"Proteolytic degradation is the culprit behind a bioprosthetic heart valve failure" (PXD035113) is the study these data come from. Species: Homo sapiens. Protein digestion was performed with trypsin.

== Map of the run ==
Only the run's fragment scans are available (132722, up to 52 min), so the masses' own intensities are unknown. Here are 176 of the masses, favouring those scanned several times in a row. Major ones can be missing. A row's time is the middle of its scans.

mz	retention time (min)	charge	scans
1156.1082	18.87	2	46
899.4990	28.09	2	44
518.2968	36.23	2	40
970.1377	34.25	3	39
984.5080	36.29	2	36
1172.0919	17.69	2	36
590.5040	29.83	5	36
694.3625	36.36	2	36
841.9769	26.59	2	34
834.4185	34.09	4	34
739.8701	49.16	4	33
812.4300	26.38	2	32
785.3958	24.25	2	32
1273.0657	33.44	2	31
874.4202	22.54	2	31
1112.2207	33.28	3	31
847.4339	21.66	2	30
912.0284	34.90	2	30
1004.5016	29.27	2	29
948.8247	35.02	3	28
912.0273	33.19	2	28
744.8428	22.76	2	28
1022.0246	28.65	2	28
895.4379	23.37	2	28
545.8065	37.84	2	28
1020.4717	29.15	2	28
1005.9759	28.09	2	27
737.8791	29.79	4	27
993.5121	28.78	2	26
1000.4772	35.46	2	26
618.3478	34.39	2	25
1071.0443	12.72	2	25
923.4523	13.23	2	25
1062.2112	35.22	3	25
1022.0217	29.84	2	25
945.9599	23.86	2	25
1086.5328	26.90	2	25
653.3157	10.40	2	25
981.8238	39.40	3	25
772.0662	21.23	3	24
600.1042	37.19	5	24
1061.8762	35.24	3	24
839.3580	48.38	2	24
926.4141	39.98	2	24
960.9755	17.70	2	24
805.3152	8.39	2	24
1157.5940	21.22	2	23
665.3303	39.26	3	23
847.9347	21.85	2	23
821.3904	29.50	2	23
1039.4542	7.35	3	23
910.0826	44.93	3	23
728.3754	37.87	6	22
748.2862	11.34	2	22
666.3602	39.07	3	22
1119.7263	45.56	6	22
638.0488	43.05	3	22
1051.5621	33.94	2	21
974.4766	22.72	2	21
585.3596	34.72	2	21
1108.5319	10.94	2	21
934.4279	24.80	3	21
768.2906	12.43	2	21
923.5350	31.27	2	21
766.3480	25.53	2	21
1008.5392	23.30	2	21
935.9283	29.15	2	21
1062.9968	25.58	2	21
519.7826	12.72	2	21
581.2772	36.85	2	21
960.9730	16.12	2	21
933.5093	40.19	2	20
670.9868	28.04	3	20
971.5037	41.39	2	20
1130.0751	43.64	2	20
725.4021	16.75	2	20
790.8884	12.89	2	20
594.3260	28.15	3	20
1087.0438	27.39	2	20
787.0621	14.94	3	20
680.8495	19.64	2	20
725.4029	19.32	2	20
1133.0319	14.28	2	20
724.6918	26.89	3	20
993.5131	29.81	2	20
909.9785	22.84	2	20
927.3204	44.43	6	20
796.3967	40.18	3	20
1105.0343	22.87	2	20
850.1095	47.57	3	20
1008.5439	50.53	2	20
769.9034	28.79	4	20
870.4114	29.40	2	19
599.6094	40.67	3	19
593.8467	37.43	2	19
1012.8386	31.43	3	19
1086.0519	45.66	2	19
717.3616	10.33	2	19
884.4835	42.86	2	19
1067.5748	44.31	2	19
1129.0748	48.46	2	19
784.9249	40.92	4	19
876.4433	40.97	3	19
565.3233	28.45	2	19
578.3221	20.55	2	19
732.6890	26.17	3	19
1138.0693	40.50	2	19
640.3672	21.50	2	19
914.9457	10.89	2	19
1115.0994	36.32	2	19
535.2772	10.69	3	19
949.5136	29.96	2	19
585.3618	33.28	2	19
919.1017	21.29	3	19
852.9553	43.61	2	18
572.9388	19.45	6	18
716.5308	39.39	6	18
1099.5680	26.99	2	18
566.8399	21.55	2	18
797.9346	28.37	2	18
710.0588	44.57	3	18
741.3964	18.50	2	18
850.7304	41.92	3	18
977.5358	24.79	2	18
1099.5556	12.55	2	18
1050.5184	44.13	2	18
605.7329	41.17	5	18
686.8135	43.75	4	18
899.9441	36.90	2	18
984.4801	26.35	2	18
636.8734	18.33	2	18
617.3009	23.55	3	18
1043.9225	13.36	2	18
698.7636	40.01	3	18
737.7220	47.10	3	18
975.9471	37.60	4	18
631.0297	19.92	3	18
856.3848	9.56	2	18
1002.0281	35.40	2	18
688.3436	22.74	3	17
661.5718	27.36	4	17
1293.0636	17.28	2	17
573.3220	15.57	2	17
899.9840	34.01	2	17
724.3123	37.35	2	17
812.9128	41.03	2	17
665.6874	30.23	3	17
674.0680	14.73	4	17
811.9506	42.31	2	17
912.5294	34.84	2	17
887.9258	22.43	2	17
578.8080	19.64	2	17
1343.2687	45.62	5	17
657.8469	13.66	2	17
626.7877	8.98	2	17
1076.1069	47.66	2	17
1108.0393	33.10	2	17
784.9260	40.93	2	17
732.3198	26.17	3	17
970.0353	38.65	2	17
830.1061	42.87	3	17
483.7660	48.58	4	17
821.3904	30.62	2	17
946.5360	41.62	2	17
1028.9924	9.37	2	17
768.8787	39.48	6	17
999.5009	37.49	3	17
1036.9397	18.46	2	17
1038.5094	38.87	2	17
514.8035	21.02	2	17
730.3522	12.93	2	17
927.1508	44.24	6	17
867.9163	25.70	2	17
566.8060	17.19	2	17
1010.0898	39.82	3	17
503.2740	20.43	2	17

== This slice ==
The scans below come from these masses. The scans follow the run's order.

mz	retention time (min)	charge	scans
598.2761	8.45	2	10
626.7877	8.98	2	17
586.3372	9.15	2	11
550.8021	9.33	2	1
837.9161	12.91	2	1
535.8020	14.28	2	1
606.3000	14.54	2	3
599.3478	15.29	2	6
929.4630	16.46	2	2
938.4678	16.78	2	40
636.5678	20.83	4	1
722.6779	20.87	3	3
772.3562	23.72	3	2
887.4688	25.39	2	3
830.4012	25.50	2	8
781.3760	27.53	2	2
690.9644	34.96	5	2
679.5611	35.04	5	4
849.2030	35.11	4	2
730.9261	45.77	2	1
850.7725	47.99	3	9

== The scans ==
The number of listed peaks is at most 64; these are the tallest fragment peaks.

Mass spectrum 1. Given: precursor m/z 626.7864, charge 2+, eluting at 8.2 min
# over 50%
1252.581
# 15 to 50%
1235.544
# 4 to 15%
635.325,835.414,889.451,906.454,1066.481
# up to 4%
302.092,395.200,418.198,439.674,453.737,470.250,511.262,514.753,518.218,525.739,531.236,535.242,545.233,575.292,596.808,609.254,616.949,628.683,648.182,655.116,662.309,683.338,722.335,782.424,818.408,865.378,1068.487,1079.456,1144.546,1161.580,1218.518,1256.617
Annotation: y5+ 722.335; y6+ 835.414; y7+ 906.454; y7++ 453.737; y8+ 1066.481; b4+ 531.236
Sequences that fit:
- WC[Carbamidomethyl]ALSH[Carbamidomethyl]HER, 30%
- WC[Carbamidomethyl]ALSHH[Carbamidomethyl]ER, 30%
- WC[Carbamidomethyl]ALSHHE[Carbamidomethyl]R, 15%
- something else, 25%

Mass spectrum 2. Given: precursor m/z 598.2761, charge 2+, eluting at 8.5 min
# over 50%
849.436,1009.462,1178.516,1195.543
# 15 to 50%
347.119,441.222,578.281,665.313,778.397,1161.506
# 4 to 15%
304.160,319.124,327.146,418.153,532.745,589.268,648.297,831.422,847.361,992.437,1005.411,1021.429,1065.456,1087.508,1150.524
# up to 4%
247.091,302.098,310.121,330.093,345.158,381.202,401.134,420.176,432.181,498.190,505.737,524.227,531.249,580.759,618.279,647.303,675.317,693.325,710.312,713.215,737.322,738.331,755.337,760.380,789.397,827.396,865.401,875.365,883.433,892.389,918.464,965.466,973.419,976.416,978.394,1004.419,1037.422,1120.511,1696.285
Annotation: y2+ 304.160; y3+ 441.222; y4+ 578.281; y5+ 665.313; y6+ 778.397; y7+ 849.436; y8+ 1009.462; b2+ 347.119; b3+ 418.153; b4+ 531.249; b5+ 618.279; b6+ 755.337; b7+ 892.389; b8+ 1021.429; y5-H2O+ 647.303; y5-NH3+ 648.297; y6-H2O+ 760.380; y7-H2O+ 831.422; y8-NH3+ 992.437; b6-H2O+ 737.322; a2+ 319.124; p-H2O++ 589.268; p+ 1195.543; C[Carbamidomethyl]AL internal 345.158
Sequences that fit:
- WC[Carbamidomethyl]ALSHHER, 99%

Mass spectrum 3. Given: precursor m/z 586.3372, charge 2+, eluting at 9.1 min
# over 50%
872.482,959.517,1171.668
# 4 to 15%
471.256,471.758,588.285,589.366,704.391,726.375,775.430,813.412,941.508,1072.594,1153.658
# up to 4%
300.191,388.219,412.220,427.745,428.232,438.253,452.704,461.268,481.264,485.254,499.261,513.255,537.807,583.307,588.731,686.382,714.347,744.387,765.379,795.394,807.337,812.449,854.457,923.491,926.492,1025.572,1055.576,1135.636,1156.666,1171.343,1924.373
Annotation: y4+ 461.268; y5+ 589.366; y6+ 704.391; y7+ 775.430; y7++ 388.219; y8+ 872.482; y9+ 959.517; y10+ 1072.594; b3+ 300.191; b6+ 583.307; b8+ 812.449; b9+ 926.492; y6-H2O+ 686.382; y8-NH3++ 428.232; y9-H2O+ 941.508; y9-H2O++ 471.256; y10-NH3+ 1055.576; p+ 1171.668; PADK internal 412.220
Sequences that fit:
- VLSPADKTNVK, 99%

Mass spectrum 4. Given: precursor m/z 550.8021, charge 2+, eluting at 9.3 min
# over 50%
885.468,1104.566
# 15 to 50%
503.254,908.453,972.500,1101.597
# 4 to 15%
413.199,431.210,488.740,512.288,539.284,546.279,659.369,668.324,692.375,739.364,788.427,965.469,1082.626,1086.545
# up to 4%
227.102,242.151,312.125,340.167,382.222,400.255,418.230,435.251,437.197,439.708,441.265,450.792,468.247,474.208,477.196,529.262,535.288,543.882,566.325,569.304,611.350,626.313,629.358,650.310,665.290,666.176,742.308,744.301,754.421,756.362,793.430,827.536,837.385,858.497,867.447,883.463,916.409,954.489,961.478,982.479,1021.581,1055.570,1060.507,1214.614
Annotation: y4+ 418.230; y5+ 546.279; y6+ 659.369; y7+ 788.427; y8+ 885.468; y9+ 972.500; b7+ 754.421; b8+ 883.463; b9+ 954.489; y5-NH3+ 529.262; y8-H2O+ 867.447; PELQ internal 468.247; PELQA internal 539.284; PELQAE internal 668.324
Sequences that fit:
- KSPELQAEAK, 99%

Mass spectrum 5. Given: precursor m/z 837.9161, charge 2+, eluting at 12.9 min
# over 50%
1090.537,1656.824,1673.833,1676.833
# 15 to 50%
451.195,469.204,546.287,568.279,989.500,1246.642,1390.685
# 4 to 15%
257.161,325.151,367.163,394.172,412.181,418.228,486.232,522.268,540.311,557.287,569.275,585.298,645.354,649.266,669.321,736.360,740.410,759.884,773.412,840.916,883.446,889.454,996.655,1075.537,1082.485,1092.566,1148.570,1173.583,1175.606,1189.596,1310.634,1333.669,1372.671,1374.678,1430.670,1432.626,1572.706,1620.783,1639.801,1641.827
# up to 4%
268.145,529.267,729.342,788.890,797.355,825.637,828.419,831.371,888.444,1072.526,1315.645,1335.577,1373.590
Annotation: y4+ 418.228; y5+ 546.287; y6+ 645.354; y7+ 773.412; y8+ 888.444; y9+ 989.500; y10+ 1090.537; y11+ 1189.596; y12+ 1246.642; y13+ 1333.669; y14+ 1390.685; b5+ 486.232; b6+ 585.298; y5-NH3+ 529.267; y10-H2O+ 1072.526; y13-H2O+ 1315.645; y14-H2O+ 1372.671; y15-H2O++ 736.360; b3-NH3+ 325.151; b4-NH3+ 412.181; b5-NH3+ 469.204; b6-NH3+ 568.279; b7-NH3+ 669.321; b13-H2O+ 1310.634; a2+ 257.161
Sequences that fit:
- [Carbamidomethyl]-QVGSGVTTDQVQAEAK, 40%
- something else, 60%

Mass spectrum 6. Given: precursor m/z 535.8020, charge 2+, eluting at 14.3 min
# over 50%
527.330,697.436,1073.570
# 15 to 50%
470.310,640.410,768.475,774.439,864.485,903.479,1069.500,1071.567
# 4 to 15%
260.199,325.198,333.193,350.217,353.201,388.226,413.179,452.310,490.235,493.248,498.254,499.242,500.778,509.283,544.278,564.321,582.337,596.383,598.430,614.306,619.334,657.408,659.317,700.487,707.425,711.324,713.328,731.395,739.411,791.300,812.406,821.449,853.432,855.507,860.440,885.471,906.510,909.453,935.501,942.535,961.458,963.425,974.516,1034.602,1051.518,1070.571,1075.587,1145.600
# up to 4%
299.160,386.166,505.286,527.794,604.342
Annotation: y4+ 470.310; y5+ 527.330; y6+ 640.410; y7+ 697.436; y8+ 768.475; y9+ 855.507; y10+ 942.535; b7+ 544.278; b6-H2O+ 413.179
Sequences that fit:
- GASSAGLGPVVR, 99%

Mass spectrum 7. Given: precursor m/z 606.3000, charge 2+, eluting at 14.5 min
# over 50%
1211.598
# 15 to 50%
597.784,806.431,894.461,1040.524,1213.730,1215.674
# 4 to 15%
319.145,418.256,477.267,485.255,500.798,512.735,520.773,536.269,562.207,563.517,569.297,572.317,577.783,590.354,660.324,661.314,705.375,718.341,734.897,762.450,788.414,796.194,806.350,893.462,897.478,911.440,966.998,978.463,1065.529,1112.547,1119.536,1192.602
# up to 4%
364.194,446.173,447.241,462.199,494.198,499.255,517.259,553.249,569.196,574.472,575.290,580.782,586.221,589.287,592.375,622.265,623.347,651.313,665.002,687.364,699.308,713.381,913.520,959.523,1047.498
Annotation: y4+ 477.267; y5+ 590.354; y6+ 705.375; y7+ 806.431; y8+ 893.462; y8++ 447.241; y9+ 1040.524; y9++ 520.773; y10++ 577.783; b3+ 319.145; b9+ 978.463; y6-H2O+ 687.364; y7-H2O+ 788.414; b10-H2O+ 1047.498; p-NH3++ 597.784; p+ 1211.598
Sequences that fit:
- GNFSTDIKDSK, 99%

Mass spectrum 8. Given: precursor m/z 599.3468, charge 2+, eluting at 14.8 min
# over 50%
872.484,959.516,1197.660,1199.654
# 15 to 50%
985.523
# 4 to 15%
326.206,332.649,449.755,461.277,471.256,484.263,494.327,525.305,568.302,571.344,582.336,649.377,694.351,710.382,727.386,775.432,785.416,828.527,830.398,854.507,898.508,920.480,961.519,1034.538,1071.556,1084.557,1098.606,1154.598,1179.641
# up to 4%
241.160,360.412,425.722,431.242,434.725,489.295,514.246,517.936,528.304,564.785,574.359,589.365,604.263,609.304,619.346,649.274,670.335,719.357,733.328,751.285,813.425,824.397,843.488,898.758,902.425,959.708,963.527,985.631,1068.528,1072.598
Relative to scan 3, this peptide measures about 26.02 Da heavier. Recurring here: that scan's y4+, y5+, y7+, y8+, y9+ and y10+. Moved by the same mass: that scan's b3+ to 326.206.
Annotation: y4+ 461.277; y5+ 589.365; y7+ 775.432; y8+ 872.484; y9+ 959.516; y10+ 1072.598; b3+ 326.206; y9-H2O++ 471.256
Sequences that fit:
- [Delta:H(2)C(2)]-VLSPADKTNVK, 85%
- something else, 15%

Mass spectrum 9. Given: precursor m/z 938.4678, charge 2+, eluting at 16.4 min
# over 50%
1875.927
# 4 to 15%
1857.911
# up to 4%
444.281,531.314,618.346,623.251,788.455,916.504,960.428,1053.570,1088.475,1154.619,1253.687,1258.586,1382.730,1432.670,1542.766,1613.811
Annotation: y4+ 444.281; y5+ 531.314; y6+ 618.346; y8+ 788.455; y9+ 916.504; y10+ 1053.570; y11+ 1154.619; y12+ 1253.687; y13+ 1382.730; y14+ 1542.766; y15+ 1613.811; b5+ 623.251; b8+ 960.428; b9+ 1088.475; b11+ 1258.586; b13+ 1432.670; p+ 1875.927
Sequences that fit:
- VYAC[Carbamidomethyl]EVTHQGLSSPVTK, 99%

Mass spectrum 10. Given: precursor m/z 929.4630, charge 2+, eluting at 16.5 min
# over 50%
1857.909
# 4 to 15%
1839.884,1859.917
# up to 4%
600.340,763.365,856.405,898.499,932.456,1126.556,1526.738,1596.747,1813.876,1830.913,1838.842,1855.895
Annotation: y6+ 600.340; y9+ 898.499; b16++ 856.405; p+ 1857.909
Sequences that fit:
- VYAC[Carbamidomethyl]EVTHQGLSSPVT[Dehydrated]K, 15%
- VYAC[Carbamidomethyl]EVTHQGLSS[Dehydrated]PVTK, 10%
- VYAC[Carbamidomethyl]EVTHQGLS[Dehydrated]SPVTK, 10%
- something else, 65%

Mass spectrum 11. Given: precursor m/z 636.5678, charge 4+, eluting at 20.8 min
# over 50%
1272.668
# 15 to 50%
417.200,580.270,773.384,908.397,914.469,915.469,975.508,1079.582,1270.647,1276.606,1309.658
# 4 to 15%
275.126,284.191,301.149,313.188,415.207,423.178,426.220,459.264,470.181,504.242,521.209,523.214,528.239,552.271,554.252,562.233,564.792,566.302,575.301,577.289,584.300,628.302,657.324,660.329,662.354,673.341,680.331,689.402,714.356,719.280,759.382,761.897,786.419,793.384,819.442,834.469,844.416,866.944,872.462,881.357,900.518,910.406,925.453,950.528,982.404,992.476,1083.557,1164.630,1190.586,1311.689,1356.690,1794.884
Annotation: y8+ 950.528; y9+ 1079.582; y11+ 1309.658; y13++ 761.897; y15+++ 584.300; b2+ 275.126; b4+ 417.200; b5+ 580.270; b7+ 793.384; b8+ 908.397; y10-H2O+ 1190.586; y15-H2O++ 866.944; a5+ 552.271
Sequences that fit:
- HHAAYVNN[Deamidated]LNVTEEKYQEALAK, 70%
- HHAAYVN[Deamidated]NLNVTEEKYQEALAK, 20%

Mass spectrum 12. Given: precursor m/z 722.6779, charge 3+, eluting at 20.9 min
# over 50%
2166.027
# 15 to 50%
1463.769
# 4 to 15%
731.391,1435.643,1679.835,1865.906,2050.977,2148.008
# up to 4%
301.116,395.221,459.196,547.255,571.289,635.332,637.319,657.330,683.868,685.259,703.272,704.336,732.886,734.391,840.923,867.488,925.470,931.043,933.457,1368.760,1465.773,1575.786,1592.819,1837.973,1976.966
Annotation: y6+ 731.391; y9++ 571.289; y10++ 635.332; y11++ 683.868; y12+ 1463.769; y13+ 1592.819; y14+ 1679.835; y15+ 1865.906; y15++ 933.457; y17+ 2050.977; b3+ 301.116; b6+ 703.272; b12+ 1435.643; y13-NH3+ 1575.786; y16-NH3+ 1976.966; b6-H2O+ 685.259; p+ 2166.027
Sequences that fit:
- N[Deamidated]GQWSEPPKC[Carbamidomethyl]LHPC[Carbamidomethyl]VISR, 90%
- NGQ[Deamidated]WSEPPKC[Carbamidomethyl]LHPC[Carbamidomethyl]VISR, 5%

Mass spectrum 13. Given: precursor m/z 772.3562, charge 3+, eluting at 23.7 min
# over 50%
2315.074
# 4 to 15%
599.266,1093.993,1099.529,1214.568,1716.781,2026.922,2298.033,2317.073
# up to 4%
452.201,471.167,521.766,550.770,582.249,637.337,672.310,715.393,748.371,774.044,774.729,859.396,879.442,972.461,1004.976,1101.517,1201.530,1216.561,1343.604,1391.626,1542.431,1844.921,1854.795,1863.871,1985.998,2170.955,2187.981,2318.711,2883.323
Annotation: y5+ 637.337; y7+ 879.442; y8++ 521.766; y9+ 1099.529; y10+ 1214.568; y11+ 1343.604; y11++ 672.310; y14+ 1716.781; y15+ 1863.871; y16+ 2026.922; y17++ 1093.993; b3+ 452.201; b4+ 599.266; b6+ 859.396; b7+ 972.461; b8+ 1101.517; y6-NH3+ 748.371; y16-H2O++ 1004.976; b4-NH3+ 582.249; p+ 2315.074
Sequences that fit:
- KC[Carbamidomethyl]YFPYLEN[Deamidated]GYNQNYGRK, 99%

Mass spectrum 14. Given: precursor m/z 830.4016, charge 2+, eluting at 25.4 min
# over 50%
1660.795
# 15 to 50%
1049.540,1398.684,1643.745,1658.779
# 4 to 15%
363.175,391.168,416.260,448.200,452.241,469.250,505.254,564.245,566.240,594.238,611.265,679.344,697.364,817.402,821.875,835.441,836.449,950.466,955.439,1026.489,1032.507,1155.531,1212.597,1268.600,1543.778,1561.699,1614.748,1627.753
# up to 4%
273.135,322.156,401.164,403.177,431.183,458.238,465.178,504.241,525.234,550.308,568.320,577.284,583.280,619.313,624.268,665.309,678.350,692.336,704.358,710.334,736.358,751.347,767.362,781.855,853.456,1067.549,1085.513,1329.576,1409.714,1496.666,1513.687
Annotation: no ion series assigned
Sequences that fit: unassigned

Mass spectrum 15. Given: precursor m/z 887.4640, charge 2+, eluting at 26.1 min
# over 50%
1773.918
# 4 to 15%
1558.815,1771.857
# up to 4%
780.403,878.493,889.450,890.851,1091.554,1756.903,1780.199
Annotation: y10+ 1091.554; y14+ 1558.815; p+ 1773.918
Sequences that fit:
- KSPQELLC[Carbamidomethyl]GASLISDR, 60%
- something else, 40%

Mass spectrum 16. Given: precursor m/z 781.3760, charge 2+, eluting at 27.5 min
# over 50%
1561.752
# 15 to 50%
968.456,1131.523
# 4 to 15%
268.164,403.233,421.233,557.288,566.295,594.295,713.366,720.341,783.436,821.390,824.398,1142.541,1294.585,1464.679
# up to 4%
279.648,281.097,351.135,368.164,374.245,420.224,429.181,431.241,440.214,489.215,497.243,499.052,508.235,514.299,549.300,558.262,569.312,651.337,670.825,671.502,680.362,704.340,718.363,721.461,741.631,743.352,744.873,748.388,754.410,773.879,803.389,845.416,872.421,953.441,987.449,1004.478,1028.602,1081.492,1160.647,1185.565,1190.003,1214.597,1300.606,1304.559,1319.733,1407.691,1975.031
Annotation: y4+ 420.224; y5+ 557.288; y6+ 720.341; y7+ 821.390; y8+ 968.456; y9+ 1131.523; y10+ 1294.585; y11+ 1407.691; y11++ 704.340; y12+ 1464.679; b3+ 268.164; b5+ 594.295; b9+ 1142.541; b11+ 1300.606; y7-H2O+ 803.389; b7-H2O+ 824.398; b8-H2O+ 987.449; a5+ 566.295; p+ 1561.752; GLYY internal 497.243
Sequences that fit:
- PGLYYFTYHASSR, 99%

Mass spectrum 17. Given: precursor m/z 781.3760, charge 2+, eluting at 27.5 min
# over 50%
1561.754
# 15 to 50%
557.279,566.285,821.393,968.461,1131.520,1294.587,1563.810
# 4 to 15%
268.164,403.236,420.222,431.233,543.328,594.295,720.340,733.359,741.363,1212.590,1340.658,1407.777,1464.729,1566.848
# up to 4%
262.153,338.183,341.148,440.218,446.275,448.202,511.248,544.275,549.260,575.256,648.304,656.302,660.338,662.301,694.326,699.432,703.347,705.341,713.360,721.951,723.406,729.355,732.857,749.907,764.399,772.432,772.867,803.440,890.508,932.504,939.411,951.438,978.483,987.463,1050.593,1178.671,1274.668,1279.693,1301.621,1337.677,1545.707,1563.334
The same precursor as scan 16 and at about the same time. The peaks in common include scan 16's b5+, y4+, y5+, y6+, y7+, y8+, y9+ and y10+.
Annotation: y2+ 262.153; y4+ 420.222; y5+ 557.279; y6+ 720.340; y7+ 821.393; y8+ 968.461; y9+ 1131.520; y10+ 1294.587; y12++ 732.857; b3+ 268.164; b4+ 431.233; b5+ 594.295; b6+ 741.363; b12++ 694.326; y8-NH3+ 951.438; b8-H2O+ 987.463; a4+ 403.236; p-NH3++ 772.867; p+ 1561.754; LYY internal 440.218; YYFT internal 575.256
Sequences that fit:
- PGLYYFTYHASSR, 99%

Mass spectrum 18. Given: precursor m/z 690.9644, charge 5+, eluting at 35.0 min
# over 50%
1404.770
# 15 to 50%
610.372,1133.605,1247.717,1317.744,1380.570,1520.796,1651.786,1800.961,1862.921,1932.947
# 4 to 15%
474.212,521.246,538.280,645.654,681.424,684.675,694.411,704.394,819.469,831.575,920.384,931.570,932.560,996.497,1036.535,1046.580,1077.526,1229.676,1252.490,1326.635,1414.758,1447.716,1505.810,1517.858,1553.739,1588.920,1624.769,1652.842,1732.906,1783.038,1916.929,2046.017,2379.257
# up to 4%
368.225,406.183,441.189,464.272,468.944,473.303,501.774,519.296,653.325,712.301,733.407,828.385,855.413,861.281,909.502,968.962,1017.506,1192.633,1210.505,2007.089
Annotation: y4+ 610.372; y5+ 681.424; y7+ 931.570; y8+ 1046.580; y9+ 1133.605; y11+ 1317.744; y12+ 1404.770; y13+ 1517.858; y14+ 1588.920; y18+ 2046.017; b15+ 1520.796; b16+ 1651.786; b18+ 1862.921; y10-NH3+ 1229.676; y31-H2O++ 1652.842; b19-NH3+ 1916.929
Sequences that fit:
- KVADALTNAVAHVDDMPNALSALSDLHAH[Carbamidomethyl]KLR, 20%
- KVADALTNAVAHVDDMPNALSALSDLHAHK[Carbamidomethyl]LR, 15%
- something else, 65%

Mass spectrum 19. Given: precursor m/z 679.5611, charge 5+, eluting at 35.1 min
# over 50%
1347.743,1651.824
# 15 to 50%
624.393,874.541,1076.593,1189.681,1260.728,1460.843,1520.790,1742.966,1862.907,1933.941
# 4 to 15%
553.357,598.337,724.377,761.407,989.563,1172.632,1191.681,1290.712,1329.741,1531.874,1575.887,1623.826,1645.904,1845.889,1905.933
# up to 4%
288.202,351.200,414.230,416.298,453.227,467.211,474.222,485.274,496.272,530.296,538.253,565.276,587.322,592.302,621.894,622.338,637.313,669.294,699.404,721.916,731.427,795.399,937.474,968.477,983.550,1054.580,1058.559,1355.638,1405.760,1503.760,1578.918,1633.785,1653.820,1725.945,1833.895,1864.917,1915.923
Annotation: y2+ 288.202; y3+ 416.298; y4+ 553.357; y5+ 624.393; y7+ 874.541; y8+ 989.563; y9+ 1076.593; y10+ 1189.681; y11+ 1260.728; y12+ 1347.743; y13+ 1460.843; y14+ 1531.874; y15+ 1645.904; y16+ 1742.966; b4+ 414.230; b5+ 485.274; b7+ 699.404; b10+ 983.550; b11+ 1054.580; b13+ 1290.712; b14+ 1405.760; b15+ 1520.790; b16+ 1651.824; b18+ 1862.907; b19+ 1933.941; y9-NH3++ 530.296; y10-NH3+ 1172.632; y11-NH3++ 622.338; y12-H2O+ 1329.741; y13-H2O++ 721.916; y16-NH3+ 1725.945; b12-H2O++ 587.322; b15-NH3+ 1503.760; b16-H2O+ 1633.785; b18-NH3+ 1845.889; b19-H2O+ 1915.923; a16+ 1623.826
Sequences that fit:
- KVADALTNAVAHVDDMPNALSALSDLHAHKLR, 99%

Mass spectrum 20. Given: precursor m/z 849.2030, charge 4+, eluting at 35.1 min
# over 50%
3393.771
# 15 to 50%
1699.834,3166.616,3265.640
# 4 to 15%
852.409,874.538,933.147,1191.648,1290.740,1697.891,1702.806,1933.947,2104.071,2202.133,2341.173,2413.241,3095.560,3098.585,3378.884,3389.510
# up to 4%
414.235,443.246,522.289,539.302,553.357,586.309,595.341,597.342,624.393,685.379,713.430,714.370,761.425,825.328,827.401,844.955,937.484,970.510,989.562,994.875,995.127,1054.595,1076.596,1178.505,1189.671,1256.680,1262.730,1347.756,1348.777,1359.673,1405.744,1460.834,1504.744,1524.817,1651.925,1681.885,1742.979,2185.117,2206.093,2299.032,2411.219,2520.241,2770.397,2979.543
Same neutral mass as scan 19, at another charge and at about the same time. The peaks in common include scan 19's y5+, y7+, y8+, y9+, y10+, y12+, y13+ and y16+.
Annotation: y4+ 553.357; y5+ 624.393; y7+ 874.538; y8+ 989.562; y9+ 1076.596; y10+ 1189.671; y10++ 595.341; y12+ 1347.756; y13+ 1460.834; y16+ 1742.979; y19+ 2104.071; y22+ 2411.219; y27+++ 970.510; y29+ 3095.560; y30+ 3166.616; y31+ 3265.640; b4+ 414.235; b11+ 1054.595; b12+ 1191.648; b14+ 1405.744; b19+ 1933.947; b25+ 2520.241; b27+ 2770.397; y20-H2O+ 2185.117; p-NH3++++ 844.955; p+ 3393.771
Sequences that fit:
- KVADALTNAVAHVDDMPNALSALSDLHAHKLR, 99%

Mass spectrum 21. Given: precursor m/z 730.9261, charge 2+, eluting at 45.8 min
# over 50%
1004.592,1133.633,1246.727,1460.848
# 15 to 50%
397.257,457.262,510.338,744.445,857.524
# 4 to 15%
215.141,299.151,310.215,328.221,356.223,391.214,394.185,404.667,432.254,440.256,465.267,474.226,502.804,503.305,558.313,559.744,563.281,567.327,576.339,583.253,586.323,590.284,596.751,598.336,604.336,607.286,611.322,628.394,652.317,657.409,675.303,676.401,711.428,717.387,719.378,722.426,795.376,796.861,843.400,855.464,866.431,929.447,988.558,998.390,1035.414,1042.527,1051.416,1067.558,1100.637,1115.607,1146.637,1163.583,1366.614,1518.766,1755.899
Annotation: y3+ 397.257; y4+ 510.338; y5+ 657.409; y6+ 744.445; y7+ 857.524; y8+ 1004.592; y8++ 502.804; y9+ 1133.633; y9++ 567.327; y10+ 1246.727; b2+ 215.141; b3+ 328.221; b4+ 457.262; b5+ 604.336; y9-H2O+ 1115.607; y9-H2O++ 558.313; b3-H2O+ 310.215; b5-H2O+ 586.323; a5+ 576.339; p-NH3++ 722.426; p+ 1460.848
Sequences that fit:
- TIIEFLSFLHLK, 90%

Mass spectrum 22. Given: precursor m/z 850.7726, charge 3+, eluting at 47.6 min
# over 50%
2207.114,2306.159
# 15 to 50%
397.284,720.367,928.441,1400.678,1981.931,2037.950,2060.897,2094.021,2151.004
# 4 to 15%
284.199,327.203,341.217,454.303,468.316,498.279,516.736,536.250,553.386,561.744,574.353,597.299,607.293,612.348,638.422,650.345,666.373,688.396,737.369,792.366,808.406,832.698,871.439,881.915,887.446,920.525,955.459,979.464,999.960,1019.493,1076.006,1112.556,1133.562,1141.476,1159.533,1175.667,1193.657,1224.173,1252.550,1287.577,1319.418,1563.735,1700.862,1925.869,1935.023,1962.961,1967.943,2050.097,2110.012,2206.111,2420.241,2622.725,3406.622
Annotation: y10+ 1159.533; y15++ 887.446; y17++ 1019.493; y8-H2O+ 955.459
Sequences that fit:
- DGKVLYTIRMTIDAGC[Carbamidomethyl]SLHMLR, 35%
- something else, 65%

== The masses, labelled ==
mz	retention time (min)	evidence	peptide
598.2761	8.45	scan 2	WC[Carbamidomethyl]ALSHHER
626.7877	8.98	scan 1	WC[Carbamidomethyl]ALSH[Carbamidomethyl]HER (only a guess)
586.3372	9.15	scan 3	VLSPADKTNVK
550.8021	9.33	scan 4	KSPELQAEAK
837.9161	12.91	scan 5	[Carbamidomethyl]-QVGSGVTTDQVQAEAK (only a guess)
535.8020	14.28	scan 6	GASSAGLGPVVR
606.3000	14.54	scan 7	GNFSTDIKDSK
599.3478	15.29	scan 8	[Delta:H(2)C(2)]-VLSPADKTNVK
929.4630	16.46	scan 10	VYAC[Carbamidomethyl]EVTHQGLSSPVT[Dehydrated]K (only a guess)
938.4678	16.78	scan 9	VYAC[Carbamidomethyl]EVTHQGLSSPVTK
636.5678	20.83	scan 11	HHAAYVNN[Deamidated]LNVTEEKYQEALAK (site uncertain)
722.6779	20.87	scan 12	N[Deamidated]GQWSEPPKC[Carbamidomethyl]LHPC[Carbamidomethyl]VISR (site uncertain)
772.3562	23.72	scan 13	KC[Carbamidomethyl]YFPYLEN[Deamidated]GYNQNYGRK
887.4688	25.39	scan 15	KSPQELLC[Carbamidomethyl]GASLISDR (uncertain)
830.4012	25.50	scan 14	unknown
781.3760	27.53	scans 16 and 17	PGLYYFTYHASSR
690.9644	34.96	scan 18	KVADALTNAVAHVDDMPNALSALSDLHAH[Carbamidomethyl]KLR (only a guess)
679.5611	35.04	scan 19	KVADALTNAVAHVDDMPNALSALSDLHAHKLR
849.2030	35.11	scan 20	KVADALTNAVAHVDDMPNALSALSDLHAHKLR
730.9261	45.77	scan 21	TIIEFLSFLHLK
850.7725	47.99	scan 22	DGKVLYTIRMTIDAGC[Carbamidomethyl]SLHMLR (only a guess)